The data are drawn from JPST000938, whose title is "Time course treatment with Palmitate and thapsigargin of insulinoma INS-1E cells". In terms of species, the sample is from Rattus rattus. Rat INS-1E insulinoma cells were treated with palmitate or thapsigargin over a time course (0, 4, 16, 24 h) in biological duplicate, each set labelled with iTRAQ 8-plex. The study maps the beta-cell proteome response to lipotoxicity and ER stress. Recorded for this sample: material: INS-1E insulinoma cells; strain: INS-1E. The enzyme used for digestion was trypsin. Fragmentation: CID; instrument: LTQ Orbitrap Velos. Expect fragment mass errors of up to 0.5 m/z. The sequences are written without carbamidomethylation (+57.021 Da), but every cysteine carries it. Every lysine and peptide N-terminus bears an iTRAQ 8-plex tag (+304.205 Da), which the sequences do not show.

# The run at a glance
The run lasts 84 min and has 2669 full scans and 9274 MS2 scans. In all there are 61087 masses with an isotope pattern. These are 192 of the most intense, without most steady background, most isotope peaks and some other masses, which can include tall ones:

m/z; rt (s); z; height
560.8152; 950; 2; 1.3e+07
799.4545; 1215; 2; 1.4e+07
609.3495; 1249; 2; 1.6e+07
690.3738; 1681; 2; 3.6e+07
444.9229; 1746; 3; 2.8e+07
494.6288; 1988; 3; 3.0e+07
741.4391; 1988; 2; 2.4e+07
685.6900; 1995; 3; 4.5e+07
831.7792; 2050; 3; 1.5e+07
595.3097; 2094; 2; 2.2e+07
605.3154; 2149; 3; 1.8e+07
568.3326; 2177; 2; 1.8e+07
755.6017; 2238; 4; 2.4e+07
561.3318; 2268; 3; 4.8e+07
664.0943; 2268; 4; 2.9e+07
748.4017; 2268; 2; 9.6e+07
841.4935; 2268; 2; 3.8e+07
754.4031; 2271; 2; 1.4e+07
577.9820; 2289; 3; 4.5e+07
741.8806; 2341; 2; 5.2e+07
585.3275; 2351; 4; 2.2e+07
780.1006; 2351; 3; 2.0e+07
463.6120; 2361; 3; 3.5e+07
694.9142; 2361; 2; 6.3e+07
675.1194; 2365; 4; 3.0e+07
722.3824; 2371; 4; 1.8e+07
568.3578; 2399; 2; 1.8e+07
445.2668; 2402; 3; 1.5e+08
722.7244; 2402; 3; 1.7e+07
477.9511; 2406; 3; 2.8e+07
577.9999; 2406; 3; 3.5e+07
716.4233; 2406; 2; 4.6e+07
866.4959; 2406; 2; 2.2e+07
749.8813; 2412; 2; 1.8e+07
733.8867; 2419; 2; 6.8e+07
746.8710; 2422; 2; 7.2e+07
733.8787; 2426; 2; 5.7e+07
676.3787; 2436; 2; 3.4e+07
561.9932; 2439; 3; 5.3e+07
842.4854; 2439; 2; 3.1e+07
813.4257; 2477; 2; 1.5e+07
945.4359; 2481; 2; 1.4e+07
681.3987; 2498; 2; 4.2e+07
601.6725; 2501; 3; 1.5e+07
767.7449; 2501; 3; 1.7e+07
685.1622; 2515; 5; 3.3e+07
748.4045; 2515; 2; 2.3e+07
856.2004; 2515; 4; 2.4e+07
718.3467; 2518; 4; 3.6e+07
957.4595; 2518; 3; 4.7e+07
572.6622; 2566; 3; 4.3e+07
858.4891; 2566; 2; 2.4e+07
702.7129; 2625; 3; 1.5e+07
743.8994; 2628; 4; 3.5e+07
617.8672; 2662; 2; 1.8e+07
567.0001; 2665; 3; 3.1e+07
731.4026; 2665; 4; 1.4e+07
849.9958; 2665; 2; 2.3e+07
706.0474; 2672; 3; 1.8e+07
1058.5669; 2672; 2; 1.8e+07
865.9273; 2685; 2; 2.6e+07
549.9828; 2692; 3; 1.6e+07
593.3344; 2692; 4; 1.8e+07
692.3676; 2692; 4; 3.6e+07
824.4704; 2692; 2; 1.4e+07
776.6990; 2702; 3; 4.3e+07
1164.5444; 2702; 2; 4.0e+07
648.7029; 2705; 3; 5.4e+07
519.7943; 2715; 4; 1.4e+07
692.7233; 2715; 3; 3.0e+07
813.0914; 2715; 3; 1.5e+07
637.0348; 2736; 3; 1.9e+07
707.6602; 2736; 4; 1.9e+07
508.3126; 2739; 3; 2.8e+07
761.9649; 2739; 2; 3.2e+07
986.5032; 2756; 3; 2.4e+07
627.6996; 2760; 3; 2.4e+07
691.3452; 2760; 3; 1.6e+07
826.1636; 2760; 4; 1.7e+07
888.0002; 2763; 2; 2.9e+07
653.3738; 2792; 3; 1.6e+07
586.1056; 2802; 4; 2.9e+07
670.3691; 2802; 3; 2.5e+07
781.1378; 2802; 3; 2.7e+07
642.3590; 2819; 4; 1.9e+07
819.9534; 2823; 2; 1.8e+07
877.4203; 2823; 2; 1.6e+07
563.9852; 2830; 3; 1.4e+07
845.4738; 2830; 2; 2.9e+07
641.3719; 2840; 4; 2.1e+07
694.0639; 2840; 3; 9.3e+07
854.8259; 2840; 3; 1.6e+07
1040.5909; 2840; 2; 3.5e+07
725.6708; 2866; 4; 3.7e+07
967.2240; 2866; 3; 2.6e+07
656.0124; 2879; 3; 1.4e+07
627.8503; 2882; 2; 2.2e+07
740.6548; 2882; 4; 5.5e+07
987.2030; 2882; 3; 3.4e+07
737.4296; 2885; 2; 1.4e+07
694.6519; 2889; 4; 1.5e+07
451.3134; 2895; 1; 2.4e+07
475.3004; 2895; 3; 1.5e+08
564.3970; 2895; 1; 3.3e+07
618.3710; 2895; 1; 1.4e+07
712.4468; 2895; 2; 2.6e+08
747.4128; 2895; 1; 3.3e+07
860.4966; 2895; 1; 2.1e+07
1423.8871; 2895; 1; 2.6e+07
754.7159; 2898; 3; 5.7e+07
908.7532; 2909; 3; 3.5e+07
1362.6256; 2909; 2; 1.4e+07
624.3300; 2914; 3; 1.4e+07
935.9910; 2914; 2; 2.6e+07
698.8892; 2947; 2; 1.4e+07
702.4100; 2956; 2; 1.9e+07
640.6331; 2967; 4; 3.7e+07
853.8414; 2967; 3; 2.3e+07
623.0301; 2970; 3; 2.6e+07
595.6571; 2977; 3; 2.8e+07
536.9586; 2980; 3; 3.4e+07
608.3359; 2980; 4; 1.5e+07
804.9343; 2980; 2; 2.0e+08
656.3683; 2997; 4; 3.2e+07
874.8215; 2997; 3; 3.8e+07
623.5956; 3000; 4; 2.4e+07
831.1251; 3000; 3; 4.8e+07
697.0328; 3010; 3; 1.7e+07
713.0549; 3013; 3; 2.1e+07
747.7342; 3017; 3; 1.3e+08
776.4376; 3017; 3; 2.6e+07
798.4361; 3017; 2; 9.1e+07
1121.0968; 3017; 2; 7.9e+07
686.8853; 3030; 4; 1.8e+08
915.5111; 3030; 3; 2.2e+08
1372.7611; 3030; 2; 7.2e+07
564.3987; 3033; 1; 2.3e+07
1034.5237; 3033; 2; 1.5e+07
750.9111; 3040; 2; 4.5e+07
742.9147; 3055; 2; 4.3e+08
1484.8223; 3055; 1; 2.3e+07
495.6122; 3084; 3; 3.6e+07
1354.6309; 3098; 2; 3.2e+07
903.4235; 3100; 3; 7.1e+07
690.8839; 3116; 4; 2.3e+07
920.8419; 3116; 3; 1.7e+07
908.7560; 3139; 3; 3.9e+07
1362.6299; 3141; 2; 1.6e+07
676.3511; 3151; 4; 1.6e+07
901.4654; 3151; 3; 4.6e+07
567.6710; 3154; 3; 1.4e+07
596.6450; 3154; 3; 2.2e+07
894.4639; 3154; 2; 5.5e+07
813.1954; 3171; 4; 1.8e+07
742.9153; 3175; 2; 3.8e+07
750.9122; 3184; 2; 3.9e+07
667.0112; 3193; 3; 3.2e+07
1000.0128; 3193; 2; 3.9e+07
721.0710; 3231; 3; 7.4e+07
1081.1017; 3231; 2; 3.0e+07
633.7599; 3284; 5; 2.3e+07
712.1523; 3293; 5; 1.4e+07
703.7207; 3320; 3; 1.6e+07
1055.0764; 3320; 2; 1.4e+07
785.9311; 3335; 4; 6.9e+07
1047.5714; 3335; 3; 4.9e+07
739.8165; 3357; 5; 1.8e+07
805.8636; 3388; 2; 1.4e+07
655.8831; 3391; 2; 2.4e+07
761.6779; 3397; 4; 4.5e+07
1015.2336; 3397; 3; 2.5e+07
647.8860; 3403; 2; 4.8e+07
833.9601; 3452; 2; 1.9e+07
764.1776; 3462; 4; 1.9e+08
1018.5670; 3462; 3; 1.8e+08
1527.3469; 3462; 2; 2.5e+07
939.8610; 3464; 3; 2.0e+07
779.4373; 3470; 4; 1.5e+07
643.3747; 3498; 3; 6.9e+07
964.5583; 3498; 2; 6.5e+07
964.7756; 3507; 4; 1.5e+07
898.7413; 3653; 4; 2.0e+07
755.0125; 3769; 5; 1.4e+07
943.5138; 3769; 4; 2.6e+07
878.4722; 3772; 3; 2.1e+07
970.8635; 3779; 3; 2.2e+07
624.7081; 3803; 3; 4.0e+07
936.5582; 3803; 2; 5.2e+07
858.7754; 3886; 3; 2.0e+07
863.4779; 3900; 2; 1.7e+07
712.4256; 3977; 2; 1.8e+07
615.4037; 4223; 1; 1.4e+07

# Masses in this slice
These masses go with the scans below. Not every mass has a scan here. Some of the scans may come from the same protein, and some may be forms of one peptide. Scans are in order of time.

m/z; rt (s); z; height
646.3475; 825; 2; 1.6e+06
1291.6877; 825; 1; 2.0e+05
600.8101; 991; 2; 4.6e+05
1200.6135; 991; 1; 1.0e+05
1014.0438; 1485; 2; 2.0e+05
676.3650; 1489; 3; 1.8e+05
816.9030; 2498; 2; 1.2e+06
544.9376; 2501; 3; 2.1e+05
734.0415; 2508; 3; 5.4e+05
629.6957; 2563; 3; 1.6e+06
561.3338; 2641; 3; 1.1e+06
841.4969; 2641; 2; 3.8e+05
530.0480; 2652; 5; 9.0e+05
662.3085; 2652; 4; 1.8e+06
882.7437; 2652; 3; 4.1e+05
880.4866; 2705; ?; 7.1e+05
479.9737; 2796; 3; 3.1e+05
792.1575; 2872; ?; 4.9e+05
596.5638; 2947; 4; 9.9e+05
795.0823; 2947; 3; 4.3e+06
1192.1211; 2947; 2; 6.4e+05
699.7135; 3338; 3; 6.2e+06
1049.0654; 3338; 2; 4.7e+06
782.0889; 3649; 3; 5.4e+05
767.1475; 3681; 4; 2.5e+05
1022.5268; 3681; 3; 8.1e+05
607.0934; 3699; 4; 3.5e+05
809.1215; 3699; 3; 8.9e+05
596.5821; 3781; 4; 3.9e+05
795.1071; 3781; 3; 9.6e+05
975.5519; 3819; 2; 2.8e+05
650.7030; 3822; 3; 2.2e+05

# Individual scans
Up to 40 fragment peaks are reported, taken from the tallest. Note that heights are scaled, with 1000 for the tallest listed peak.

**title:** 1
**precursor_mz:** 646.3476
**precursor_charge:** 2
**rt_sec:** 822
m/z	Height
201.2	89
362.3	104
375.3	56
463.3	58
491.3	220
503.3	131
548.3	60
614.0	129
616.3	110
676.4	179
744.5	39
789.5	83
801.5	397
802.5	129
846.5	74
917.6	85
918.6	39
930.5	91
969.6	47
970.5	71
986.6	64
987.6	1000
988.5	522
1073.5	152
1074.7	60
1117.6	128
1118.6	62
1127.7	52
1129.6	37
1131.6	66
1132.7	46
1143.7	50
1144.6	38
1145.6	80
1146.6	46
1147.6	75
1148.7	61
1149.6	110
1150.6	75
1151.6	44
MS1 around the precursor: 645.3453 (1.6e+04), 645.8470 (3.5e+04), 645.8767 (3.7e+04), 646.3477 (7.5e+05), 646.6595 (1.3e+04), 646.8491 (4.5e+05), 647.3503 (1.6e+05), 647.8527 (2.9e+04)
Fragment matches: 375.3 y3 +AER, 503.3 y5 +GA, 616.3 y6 +L, 744.5 y7 +Q, 801.5 y8 +G, 930.5 y9 +E, 362.3 b1 +G, 491.3 b2 +E, 548.3 b3 +G, 676.4 b4 +Q, 789.5 b5 +L, 846.5 b6 +G, 917.6 b7 +A, 1117.6 b9 +AE, 970.5 b8-H2O, 463.3 a2, 802.5 y8 13C, 918.6 b7 13C, 1118.6 b9 13C
Match: GEGQLGAAER, 0.99
From: Elongation factor 2 (Eef2, P05197, Rattus norvegicus)

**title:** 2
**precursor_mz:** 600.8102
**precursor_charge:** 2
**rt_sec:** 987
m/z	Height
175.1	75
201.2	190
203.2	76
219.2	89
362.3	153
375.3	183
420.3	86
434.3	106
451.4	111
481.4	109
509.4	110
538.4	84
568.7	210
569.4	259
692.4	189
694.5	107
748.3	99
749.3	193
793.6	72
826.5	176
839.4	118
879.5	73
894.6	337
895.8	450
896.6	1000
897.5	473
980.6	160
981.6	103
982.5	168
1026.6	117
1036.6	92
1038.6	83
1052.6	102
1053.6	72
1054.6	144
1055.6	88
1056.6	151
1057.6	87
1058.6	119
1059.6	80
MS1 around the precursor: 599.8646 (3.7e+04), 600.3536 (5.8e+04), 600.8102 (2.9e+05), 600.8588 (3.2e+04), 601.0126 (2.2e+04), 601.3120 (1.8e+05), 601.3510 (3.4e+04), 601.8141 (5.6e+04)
Fragment matches: 175.1 y1 +R, 375.3 y3 +AE, 692.4 y6 +STE, 839.4 y7 +F, 420.3 y7++, 362.3 b1 +G, 509.4 b2 +F, 826.5 b5 +STE, 1026.6 b7 +AE, 879.5 b6-H2O, 481.4 a2
Match: GFSTEAER, 0.95
From: Tetratricopeptide repeat protein 27 (Ttc27, D3ZTG2, Rattus norvegicus)

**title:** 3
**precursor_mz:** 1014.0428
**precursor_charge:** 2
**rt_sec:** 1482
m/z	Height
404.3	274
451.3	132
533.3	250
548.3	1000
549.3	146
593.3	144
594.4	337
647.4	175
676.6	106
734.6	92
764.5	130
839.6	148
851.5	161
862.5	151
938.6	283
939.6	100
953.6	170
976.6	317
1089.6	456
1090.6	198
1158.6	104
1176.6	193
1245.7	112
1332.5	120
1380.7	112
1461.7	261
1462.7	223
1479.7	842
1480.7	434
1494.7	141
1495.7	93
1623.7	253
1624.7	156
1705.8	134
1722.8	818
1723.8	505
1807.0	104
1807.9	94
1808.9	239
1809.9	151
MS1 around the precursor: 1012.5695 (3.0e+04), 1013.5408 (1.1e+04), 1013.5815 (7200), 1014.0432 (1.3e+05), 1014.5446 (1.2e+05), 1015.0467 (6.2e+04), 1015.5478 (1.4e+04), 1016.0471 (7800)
Fragment matches: 451.3 y1 +K, 548.3 y2 +P, 764.5 y4 +SE, 851.5 y5 +S, 938.6 y6 +S, 1380.7 y10, 1494.7 y11 +N, 1623.7 y12 +E, 404.3 b1 +V, 533.3 b2 +E, 647.4 b3 +N, 734.6 b4 +S, 862.5 b5 +Q, 976.6 b6 +N, 1089.6 b7 +L, 1176.6 b8 +S, 1479.7 b11 +SSE, 1158.6 b8-H2O, 1245.7 b9-H2O, 1461.7 b11-H2O, 549.3 y2 13C, 939.6 y6 13C, 1090.6 b7 13C, 1462.7 b11-H2O 13C, 1480.7 b11 13C, 1495.7 y11 13C, 1624.7 y12 13C
Match: VENSQNLSSSEPK, 0.99
From: Ral GTPase-activating protein subunit alpha-2 (Ralgapa2, P86411, Rattus norvegicus)

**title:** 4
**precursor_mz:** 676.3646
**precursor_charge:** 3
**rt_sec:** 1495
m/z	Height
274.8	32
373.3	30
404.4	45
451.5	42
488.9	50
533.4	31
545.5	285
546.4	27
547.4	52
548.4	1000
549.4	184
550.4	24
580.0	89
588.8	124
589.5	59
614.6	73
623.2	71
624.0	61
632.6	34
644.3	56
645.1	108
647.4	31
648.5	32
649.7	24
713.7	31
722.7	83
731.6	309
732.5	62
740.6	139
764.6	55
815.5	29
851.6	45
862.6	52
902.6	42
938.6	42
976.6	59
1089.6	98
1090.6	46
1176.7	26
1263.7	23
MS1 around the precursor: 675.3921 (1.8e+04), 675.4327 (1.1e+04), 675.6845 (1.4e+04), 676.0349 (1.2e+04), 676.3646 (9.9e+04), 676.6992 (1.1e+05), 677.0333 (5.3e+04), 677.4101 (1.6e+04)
Same neutral mass as scan 3, in a different charge state and at about the same time. The peaks in common include scan 3's b6, b7, b8, y1, y2, y4, y5 and y6.
Fragment matches: 451.5 y1 +K, 548.4 y2 +P, 274.8 y2++, 764.6 y4 +SE, 851.6 y5 +S, 938.6 y6 +S, 404.4 b1 +V, 533.4 b2 +E, 862.6 b5 +NSQ, 976.6 b6 +N, 488.9 b6++, 1089.6 b7 +L, 545.5 b7++, 1176.7 b8 +S, 588.8 b8++, 1263.7 b9 +S, 632.6 b9++, 740.6 b11++ +SE, 580.0 b8-H2O++, 731.6 b11-H2O++, 549.4 y2 13C, 1090.6 b7 13C
Match: VENSQNLSSSEPK, 0.99
From: Ral GTPase-activating protein subunit alpha-2 (Ralgapa2, P86411, Rattus norvegicus)

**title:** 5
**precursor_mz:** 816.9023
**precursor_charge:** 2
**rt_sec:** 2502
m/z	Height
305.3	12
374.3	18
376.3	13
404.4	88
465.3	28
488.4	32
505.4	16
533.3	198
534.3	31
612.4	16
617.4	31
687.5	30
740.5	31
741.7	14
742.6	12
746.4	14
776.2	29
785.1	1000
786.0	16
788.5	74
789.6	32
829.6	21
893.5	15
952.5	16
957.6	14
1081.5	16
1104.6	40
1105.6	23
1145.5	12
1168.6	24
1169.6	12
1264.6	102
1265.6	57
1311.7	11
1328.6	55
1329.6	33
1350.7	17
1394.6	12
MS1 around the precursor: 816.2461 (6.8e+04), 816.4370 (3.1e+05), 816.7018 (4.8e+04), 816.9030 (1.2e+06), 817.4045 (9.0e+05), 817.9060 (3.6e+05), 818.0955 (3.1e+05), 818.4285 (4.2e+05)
Fragment matches: 488.4 y4, 617.4 y5 +E, 1168.6 y9, 465.3 b1 +C, 612.4 b2 +F, 740.5 b3 +Q, 1145.5 b6 +M[+15.9949]EE, 1328.6 b8-NH3, 1169.6 y9 13C, 1329.6 b8-NH3 13C
Match: CFQM[+15.9949]EETVLR, 0.90
From: G protein nucleolar 3 like (Gnl3l, D3ZMZ9, Rattus norvegicus)

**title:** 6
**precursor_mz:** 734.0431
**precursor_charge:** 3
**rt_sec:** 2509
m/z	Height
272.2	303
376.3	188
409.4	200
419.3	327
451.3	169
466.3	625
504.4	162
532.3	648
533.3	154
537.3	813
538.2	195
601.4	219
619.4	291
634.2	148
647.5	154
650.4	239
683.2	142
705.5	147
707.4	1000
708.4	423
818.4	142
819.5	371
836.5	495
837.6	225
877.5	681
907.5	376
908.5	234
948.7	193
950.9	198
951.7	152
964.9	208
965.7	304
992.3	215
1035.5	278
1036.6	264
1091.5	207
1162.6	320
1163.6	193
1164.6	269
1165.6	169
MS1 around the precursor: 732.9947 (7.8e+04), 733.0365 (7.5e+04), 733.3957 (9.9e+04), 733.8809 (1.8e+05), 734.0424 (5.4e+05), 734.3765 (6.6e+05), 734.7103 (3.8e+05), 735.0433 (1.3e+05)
Fragment matches: 272.2 y2 +PR, 409.4 y3 +H, 466.3 y4 +G, 537.3 y5 +A, 650.4 y6 +L, 707.4 y7 +G, 836.5 y8 +E, 907.5 y9 +A, 419.3 b1 +N, 532.3 b2 +I, 619.4 b3 +S, 819.5 b5 +LS, 1035.5 b7 +SE, 1164.6 b8 +E, 647.5 b9++ +E, 683.2 b10++ +A, 964.9 b16++, 818.4 y8-H2O, 601.4 b3-H2O, 504.4 a2, 533.3 b2 13C, 538.2 y5 13C, 708.4 y7 13C, 837.6 y8 13C, 908.5 y9 13C
Match: NISLSSEEEAEGLAGHPR, 0.99
From: Rab-like protein 6 (Rabl6, A6JT87, Rattus norvegicus)

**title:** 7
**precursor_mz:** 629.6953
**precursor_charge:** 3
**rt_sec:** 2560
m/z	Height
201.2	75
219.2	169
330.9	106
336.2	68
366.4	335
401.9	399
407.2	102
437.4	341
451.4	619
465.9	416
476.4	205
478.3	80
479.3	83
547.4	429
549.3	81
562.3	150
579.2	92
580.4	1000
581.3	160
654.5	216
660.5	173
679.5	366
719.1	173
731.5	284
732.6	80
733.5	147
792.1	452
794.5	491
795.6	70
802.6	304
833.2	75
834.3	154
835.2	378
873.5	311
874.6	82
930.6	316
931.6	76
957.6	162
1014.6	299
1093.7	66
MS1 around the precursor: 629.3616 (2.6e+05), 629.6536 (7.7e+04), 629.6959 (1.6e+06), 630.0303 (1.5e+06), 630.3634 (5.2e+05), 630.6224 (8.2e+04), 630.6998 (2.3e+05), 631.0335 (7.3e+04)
Fragment matches: 451.4 y1 +K, 579.2 y7++, 731.5 b4, 366.4 b4++, 719.1 b10++, 660.5 y3-H2O, 732.6 b4 13C
Match: ALLEEAYDNLK, 0.35 / FEKMYEK, 0.25
More than one peptide fits the precursor and some of the fragments.
From: TATA element modulatory factor 1 (Tmf1, A0A0G2JZ48, Rattus norvegicus), if the peptide is right

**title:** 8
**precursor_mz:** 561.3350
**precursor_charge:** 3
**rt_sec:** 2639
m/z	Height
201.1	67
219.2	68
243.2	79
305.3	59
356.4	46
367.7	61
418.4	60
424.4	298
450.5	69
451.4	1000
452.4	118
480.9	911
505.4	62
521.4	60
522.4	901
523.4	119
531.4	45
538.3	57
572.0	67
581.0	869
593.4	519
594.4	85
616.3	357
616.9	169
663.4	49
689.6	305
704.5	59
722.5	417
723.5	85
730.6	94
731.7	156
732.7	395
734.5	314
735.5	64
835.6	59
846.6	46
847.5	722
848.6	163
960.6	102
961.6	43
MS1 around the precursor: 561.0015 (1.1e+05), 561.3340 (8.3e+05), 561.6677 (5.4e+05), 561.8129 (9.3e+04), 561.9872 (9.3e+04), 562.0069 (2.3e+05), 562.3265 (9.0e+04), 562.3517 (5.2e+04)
Fragment matches: 451.4 y1 +K, 522.4 y2 +A, 593.4 y3 +A, 722.5 y4 +E, 835.6 y5 +I, 418.4 y5++, 663.4 b4, 734.5 b5 +A, 367.7 b5++, 847.5 b6 +L, 424.4 b6++, 960.6 b7 +I, 480.9 b7++, 581.0 b9++ +EA, 616.3 b10++ +A, 704.5 y4-H2O, 572.0 b9-H2O++, 452.4 y1 13C, 523.4 y2 13C, 594.4 y3 13C, 723.5 y4 13C, 735.5 b5 13C, 848.6 b6 13C, 961.6 b7 13C
Match: AESAALIEAAK, 0.99
From: CCR4-NOT transcription complex subunit 10 (Cnot10, Q5XIA4, Rattus norvegicus)

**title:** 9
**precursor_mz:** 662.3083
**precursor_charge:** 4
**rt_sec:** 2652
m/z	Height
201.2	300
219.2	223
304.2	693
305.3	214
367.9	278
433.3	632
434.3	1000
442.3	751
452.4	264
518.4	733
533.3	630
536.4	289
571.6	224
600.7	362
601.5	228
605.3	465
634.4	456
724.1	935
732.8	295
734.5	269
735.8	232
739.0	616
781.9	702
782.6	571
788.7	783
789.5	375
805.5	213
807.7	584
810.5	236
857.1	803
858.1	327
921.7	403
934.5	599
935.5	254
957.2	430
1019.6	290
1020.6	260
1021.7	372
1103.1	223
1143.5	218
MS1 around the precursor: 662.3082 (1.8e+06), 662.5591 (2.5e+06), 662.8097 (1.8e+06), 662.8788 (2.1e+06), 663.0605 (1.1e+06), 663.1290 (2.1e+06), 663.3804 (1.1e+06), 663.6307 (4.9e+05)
Fragment matches: 304.2 y2 +ER, 433.3 y3 +E, 605.3 y5 +GD, 434.3 y10+++, 724.1 y11++ +F, 788.7 y12++ +E, 857.1 y13++ +H, 571.6 y13+++, 921.7 y14++ +E, 957.2 y15++ +A, 1103.1 y17++ +YE, 735.8 y17+++, 442.3 b1 +H, 734.5 b3 +YE, 367.9 b3++, 805.5 b4 +A, 934.5 b5 +E, 536.4 b6++ +H, 600.7 b7++ +E, 739.0 b15+++, 781.9 b16+++ +E, 1021.7 y16++ or b13++, 935.5 b5 13C
Match: HYEAEHEFYERFVGDEER, 0.99
From: RCG25289 (Epm2aip1, A6I3J2, Rattus norvegicus)

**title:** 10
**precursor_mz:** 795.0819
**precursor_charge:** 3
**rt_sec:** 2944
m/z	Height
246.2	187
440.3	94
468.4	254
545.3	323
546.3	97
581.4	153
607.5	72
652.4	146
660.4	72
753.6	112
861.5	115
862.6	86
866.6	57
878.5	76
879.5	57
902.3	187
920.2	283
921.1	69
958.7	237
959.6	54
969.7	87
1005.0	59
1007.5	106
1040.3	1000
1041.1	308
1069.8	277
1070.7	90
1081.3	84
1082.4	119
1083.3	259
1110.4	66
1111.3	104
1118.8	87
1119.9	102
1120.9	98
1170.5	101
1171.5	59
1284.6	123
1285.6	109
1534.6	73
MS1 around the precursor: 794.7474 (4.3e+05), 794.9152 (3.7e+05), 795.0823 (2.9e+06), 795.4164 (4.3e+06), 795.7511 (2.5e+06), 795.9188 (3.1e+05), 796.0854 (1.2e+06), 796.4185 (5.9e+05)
Fragment matches: 246.2 y2 +AR, 545.3 y5 +VAE, 660.4 y6 +D, 878.5 y7 +W[+31.9898], 1007.5 y8 +E, 1170.5 y9 +Y, 866.6 y11++ +EK, 902.3 y12++ +A, 958.7 y13++ +L, 468.4 b1 +Y, 581.4 b2 +L, 652.4 b3 +A, 607.5 b5++ +EK, 753.6 b7++ +YE, 920.2 b9++ +W[+31.9898]D, 969.7 b10++ +V, 1005.0 b11++ +A, 1069.8 b12++ +E, 440.3 a1, 546.3 y5 13C, 1171.5 y9 13C
Match: YLAEKYEW[+31.9898]DVAEAR, 0.90
From: Elongation factor 2 (Eef2, P05197, Rattus norvegicus)

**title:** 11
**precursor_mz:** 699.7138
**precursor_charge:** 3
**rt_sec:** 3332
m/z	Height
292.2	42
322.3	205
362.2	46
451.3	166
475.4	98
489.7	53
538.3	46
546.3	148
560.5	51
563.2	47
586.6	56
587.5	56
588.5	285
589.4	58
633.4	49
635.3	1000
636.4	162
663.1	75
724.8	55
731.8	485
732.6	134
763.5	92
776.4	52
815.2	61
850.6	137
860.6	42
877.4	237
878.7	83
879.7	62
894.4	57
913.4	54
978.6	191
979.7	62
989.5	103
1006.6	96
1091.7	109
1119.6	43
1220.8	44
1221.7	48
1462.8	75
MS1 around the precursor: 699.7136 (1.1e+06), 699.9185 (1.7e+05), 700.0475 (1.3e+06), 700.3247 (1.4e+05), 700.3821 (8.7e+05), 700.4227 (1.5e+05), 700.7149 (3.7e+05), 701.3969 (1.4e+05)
Fragment matches: 322.3 y2 +FR, 451.3 y3 +E, 538.3 y4 +S, 635.3 y5 +P, 763.5 y6 +Q, 877.4 y7 +N, 1006.6 y8 +E, 1119.6 y9 +L, 362.2 b1 +G, 475.4 b2 +L, 588.5 b3 +I, 850.6 b5 +VY, 978.6 b6 +Q, 1091.7 b7 +L, 546.3 b7++, 1220.8 b8 +E, 1462.8 b10 +NQ, 731.8 b10++, 989.5 y8-NH3, 815.2 b12-H2O++, 589.4 b3 13C, 636.4 y5 13C, 979.7 b6 13C
Match: GLIVYQLENQPSEFR, 0.99
From: mRNA export factor (Rae1, Q3SWS8, Rattus norvegicus)

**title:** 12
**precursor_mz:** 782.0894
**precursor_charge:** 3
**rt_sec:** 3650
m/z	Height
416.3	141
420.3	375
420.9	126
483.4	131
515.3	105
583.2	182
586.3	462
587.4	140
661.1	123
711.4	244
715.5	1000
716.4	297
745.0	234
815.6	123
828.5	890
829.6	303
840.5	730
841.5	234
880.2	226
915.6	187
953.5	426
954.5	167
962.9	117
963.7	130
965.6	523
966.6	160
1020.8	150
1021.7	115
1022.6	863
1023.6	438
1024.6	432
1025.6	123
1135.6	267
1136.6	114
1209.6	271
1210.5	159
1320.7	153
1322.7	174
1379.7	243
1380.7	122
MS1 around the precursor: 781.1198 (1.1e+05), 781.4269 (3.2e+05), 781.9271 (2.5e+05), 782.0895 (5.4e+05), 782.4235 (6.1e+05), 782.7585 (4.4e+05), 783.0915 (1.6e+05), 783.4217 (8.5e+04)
Fragment matches: 416.3 y3 +LQR, 515.3 y4 +V, 586.3 y5 +A, 715.5 y6 +E, 828.5 y7 +L, 965.6 y8 +H, 483.4 y8++, 1022.6 y9 +G, 1135.6 y10 +L, 1320.7 y12 +GQ, 661.1 y12++, 962.9 y17++, 420.3 b1 +D, 583.2 b2 +Y, 711.4 b3 +Q, 840.5 b4 +E, 420.9 b4++, 953.5 b5 +I, 1209.6 b8 +AGQ, 1322.7 b9 +L, 1379.7 b10 +G, 815.6 b12++ +HL, 880.2 b13++ +E, 915.6 b14++ +A, 587.4 y5 13C, 716.4 y6 13C, 829.6 y7 13C, 841.5 b4 13C, 954.5 b5 13C, 966.6 y8 13C, 1023.6 y9 13C, 1136.6 y10 13C, 1210.5 b8 13C, 1380.7 b10 13C
Match: DYQEIAGQLGHLEAVLQR, 0.99
From: PML nuclear body scaffold (Pml, F1M589, Rattus norvegicus)

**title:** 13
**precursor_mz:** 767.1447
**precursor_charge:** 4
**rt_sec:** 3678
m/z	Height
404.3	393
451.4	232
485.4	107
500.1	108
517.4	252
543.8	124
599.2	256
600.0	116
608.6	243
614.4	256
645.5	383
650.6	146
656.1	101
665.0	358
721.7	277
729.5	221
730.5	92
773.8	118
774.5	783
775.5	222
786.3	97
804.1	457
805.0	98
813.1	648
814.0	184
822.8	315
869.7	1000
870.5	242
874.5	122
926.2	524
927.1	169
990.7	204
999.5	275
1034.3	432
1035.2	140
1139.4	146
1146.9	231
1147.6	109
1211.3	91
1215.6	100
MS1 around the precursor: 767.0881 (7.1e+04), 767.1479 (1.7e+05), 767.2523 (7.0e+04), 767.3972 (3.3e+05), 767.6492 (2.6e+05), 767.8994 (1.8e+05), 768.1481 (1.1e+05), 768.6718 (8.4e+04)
Fragment matches: 485.4 y3 +FYR, 614.4 y4 +E, 874.5 y6 +LF, 813.1 y12++, 869.7 y13++ +L, 926.2 y14++ +L, 990.7 y15++ +E, 1034.3 y16++ +S, 1146.9 y18++ +PQ, 1211.3 y19++ +E, 404.3 b1 +V, 517.4 b2 +I, 645.5 b3 +Q, 774.5 b4 +E, 999.5 b6 +PQ, 1215.6 b8 +SE, 608.6 b8++, 665.0 b9++ +L, 786.3 b11++ +LE, 775.5 b4 13C
Match: VIQEPQSELLEPVCHQLFEFYR, 0.99
From: Hyccin PI4KA lipid kinase complex subunit 1 (Hycc1, A0A0G2K3C7, Rattus norvegicus)

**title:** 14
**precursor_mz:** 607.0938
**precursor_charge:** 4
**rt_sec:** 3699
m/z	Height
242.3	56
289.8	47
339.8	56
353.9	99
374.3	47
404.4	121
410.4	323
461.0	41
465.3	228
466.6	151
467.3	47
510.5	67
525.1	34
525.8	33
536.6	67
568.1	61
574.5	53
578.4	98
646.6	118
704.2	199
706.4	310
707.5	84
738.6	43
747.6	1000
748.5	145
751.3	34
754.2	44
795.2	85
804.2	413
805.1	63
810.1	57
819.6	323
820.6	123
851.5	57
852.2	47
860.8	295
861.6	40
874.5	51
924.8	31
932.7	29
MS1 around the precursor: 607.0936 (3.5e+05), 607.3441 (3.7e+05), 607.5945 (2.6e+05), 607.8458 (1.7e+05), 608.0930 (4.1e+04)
Fragment matches: 339.8 y3++ +AKR, 404.4 y4++ +E, 461.0 y5++ +L, 646.6 y8++ +LEE, 704.2 y9++ +D, 747.6 y10++ +S, 804.2 y11++ +L, 860.8 y12++ +L, 924.8 y13++ +Q, 465.3 b1 +C, 578.4 b2 +L, 706.4 b3 +Q, 353.9 b3++, 819.6 b4 +L, 410.4 b4++, 932.7 b5 +L, 810.1 b11++, 874.5 b12++ +E, 795.2 y11-H2O++, 707.5 b3 13C, 820.6 b4 13C
Match: CLQLLSDLEELEAKR, 0.99
From: Vacuolar ATPase assembly protein VMA22 (Ccdc115, F7FFC1, Rattus norvegicus)

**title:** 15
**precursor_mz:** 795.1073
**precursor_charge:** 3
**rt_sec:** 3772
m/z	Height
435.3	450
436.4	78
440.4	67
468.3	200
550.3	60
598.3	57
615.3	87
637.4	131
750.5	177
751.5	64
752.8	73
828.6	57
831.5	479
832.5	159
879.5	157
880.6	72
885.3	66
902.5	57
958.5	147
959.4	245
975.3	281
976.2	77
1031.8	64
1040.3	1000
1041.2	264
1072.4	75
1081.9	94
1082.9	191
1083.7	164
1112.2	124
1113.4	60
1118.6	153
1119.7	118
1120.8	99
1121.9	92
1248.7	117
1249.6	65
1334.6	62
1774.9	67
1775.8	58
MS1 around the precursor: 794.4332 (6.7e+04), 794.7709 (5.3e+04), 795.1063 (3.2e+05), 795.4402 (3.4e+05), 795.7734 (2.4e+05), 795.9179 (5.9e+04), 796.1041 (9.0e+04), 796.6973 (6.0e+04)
Fragment matches: 435.3 y3 +FLR, 550.3 y4 +D, 637.4 y5 +S, 750.5 y6 +L, 879.5 y7 +E, 885.3 y13++, 958.5 y14++ +F, 468.3 b1 +Y, 615.3 b2 +F, 831.5 b4 +TD, 902.5 b5 +A, 975.3 b12++, 598.3 b2-NH3, 436.4 y3 13C, 751.5 y6 13C, 832.5 b4 13C, 880.6 y7 13C
Match: YFTDAGLKELSDFLR, 0.99
From: eIF5-mimic protein 1 (Bzw2, Q9WTT7, Rattus norvegicus)

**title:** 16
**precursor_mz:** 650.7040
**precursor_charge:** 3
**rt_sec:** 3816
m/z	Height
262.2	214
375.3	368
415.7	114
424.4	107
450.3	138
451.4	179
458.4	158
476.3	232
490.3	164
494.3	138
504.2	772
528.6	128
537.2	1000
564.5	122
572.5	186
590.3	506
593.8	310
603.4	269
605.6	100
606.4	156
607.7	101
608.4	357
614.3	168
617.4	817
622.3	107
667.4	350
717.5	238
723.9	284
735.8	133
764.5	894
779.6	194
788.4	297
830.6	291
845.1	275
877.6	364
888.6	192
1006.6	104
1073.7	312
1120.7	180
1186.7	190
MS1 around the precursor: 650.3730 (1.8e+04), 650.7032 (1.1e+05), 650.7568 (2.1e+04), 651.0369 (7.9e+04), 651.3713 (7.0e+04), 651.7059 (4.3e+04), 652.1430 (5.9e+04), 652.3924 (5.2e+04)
Fragment matches: 262.2 y2 +SR, 375.3 y3 +I, 764.5 y6 +FIE, 877.6 y7 +L, 1006.6 y8 +E, 1120.7 y9 +N, 490.3 b2 +NA, 603.4 b3 +I, 717.5 b4 +N, 830.6 b5 +I, 1073.7 b7 +NE, 537.2 b7++, 1186.7 b8 +L, 593.8 b8++, 667.4 b9++ +F, 723.9 b10++ +I, 788.4 b11++ +E, 845.1 b12++ +I, 888.6 b13++ +S, 608.4 y10-H2O++, 528.6 b7-H2O++, 779.6 b11-H2O++, 504.2 y4 or y8++, 617.4 y5 or y10++
Match: NAININELFIEISR, 0.99
From: RAB22A, member RAS oncogene family (Predicted), isoform CRA_b (Rab22a, A0A9K3Y893, Rattus norvegicus)

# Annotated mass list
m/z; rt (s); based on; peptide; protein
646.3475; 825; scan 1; GEGQLGAAER; Eef2
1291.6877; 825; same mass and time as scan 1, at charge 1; GEGQLGAAER; Eef2
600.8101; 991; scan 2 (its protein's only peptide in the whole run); GFSTEAER; Ttc27 (rests on one peptide)
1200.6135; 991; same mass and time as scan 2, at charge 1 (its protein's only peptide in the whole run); GFSTEAER; Ttc27 (rests on one peptide)
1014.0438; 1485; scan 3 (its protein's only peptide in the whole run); VENSQNLSSSEPK; Ralgapa2 (rests on one peptide)
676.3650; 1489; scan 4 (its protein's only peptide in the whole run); VENSQNLSSSEPK; Ralgapa2 (rests on one peptide)
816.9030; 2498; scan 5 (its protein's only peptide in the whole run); CFQM[+15.9949]EETVLR; Gnl3l (rests on one peptide)
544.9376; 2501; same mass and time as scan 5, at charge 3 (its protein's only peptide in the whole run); CFQM[+15.9949]EETVLR; Gnl3l (rests on one peptide)
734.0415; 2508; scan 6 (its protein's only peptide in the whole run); NISLSSEEEAEGLAGHPR; Rabl6 (rests on one peptide)
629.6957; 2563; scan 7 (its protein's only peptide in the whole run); ALLEEAYDNLK (only a guess); Tmf1, if the peptide is right (rests on one peptide)
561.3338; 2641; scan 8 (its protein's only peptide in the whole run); AESAALIEAAK; Cnot10 (rests on one peptide)
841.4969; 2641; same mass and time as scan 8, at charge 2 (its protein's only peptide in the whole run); AESAALIEAAK; Cnot10 (rests on one peptide)
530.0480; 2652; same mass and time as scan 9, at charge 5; HYEAEHEFYERFVGDEER; Epm2aip1
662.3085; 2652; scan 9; HYEAEHEFYERFVGDEER; Epm2aip1
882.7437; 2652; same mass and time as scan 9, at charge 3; HYEAEHEFYERFVGDEER; Epm2aip1
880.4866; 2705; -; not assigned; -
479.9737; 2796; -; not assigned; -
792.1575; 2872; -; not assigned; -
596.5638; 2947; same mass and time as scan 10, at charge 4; YLAEKYEW[+31.9898]DVAEAR; Eef2
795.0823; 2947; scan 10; YLAEKYEW[+31.9898]DVAEAR; Eef2
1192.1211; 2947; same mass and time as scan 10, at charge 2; YLAEKYEW[+31.9898]DVAEAR; Eef2
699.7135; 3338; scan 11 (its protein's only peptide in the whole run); GLIVYQLENQPSEFR; Rae1 (rests on one peptide)
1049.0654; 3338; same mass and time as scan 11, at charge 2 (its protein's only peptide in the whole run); GLIVYQLENQPSEFR; Rae1 (rests on one peptide)
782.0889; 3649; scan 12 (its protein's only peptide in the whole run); DYQEIAGQLGHLEAVLQR; Pml (rests on one peptide)
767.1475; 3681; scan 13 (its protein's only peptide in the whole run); VIQEPQSELLEPVCHQLFEFYR; Hycc1 (rests on one peptide)
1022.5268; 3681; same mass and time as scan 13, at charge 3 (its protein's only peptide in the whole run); VIQEPQSELLEPVCHQLFEFYR; Hycc1 (rests on one peptide)
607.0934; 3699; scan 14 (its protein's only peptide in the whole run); CLQLLSDLEELEAKR; Ccdc115 (rests on one peptide)
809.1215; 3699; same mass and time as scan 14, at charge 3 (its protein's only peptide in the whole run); CLQLLSDLEELEAKR; Ccdc115 (rests on one peptide)
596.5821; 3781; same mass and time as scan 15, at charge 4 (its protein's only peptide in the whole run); YFTDAGLKELSDFLR; Bzw2 (rests on one peptide)
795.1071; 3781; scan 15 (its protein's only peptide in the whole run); YFTDAGLKELSDFLR; Bzw2 (rests on one peptide)
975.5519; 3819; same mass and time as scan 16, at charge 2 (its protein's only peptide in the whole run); NAININELFIEISR; Rab22a (rests on one peptide)
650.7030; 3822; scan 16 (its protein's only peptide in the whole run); NAININELFIEISR; Rab22a (rests on one peptide)

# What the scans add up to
- Scans 1 and 10: 2 peptides of Elongation factor 2 (Eef2, P05197, Rattus norvegicus). These scans cover residues 240-249 and 634-647 of its 858 residues.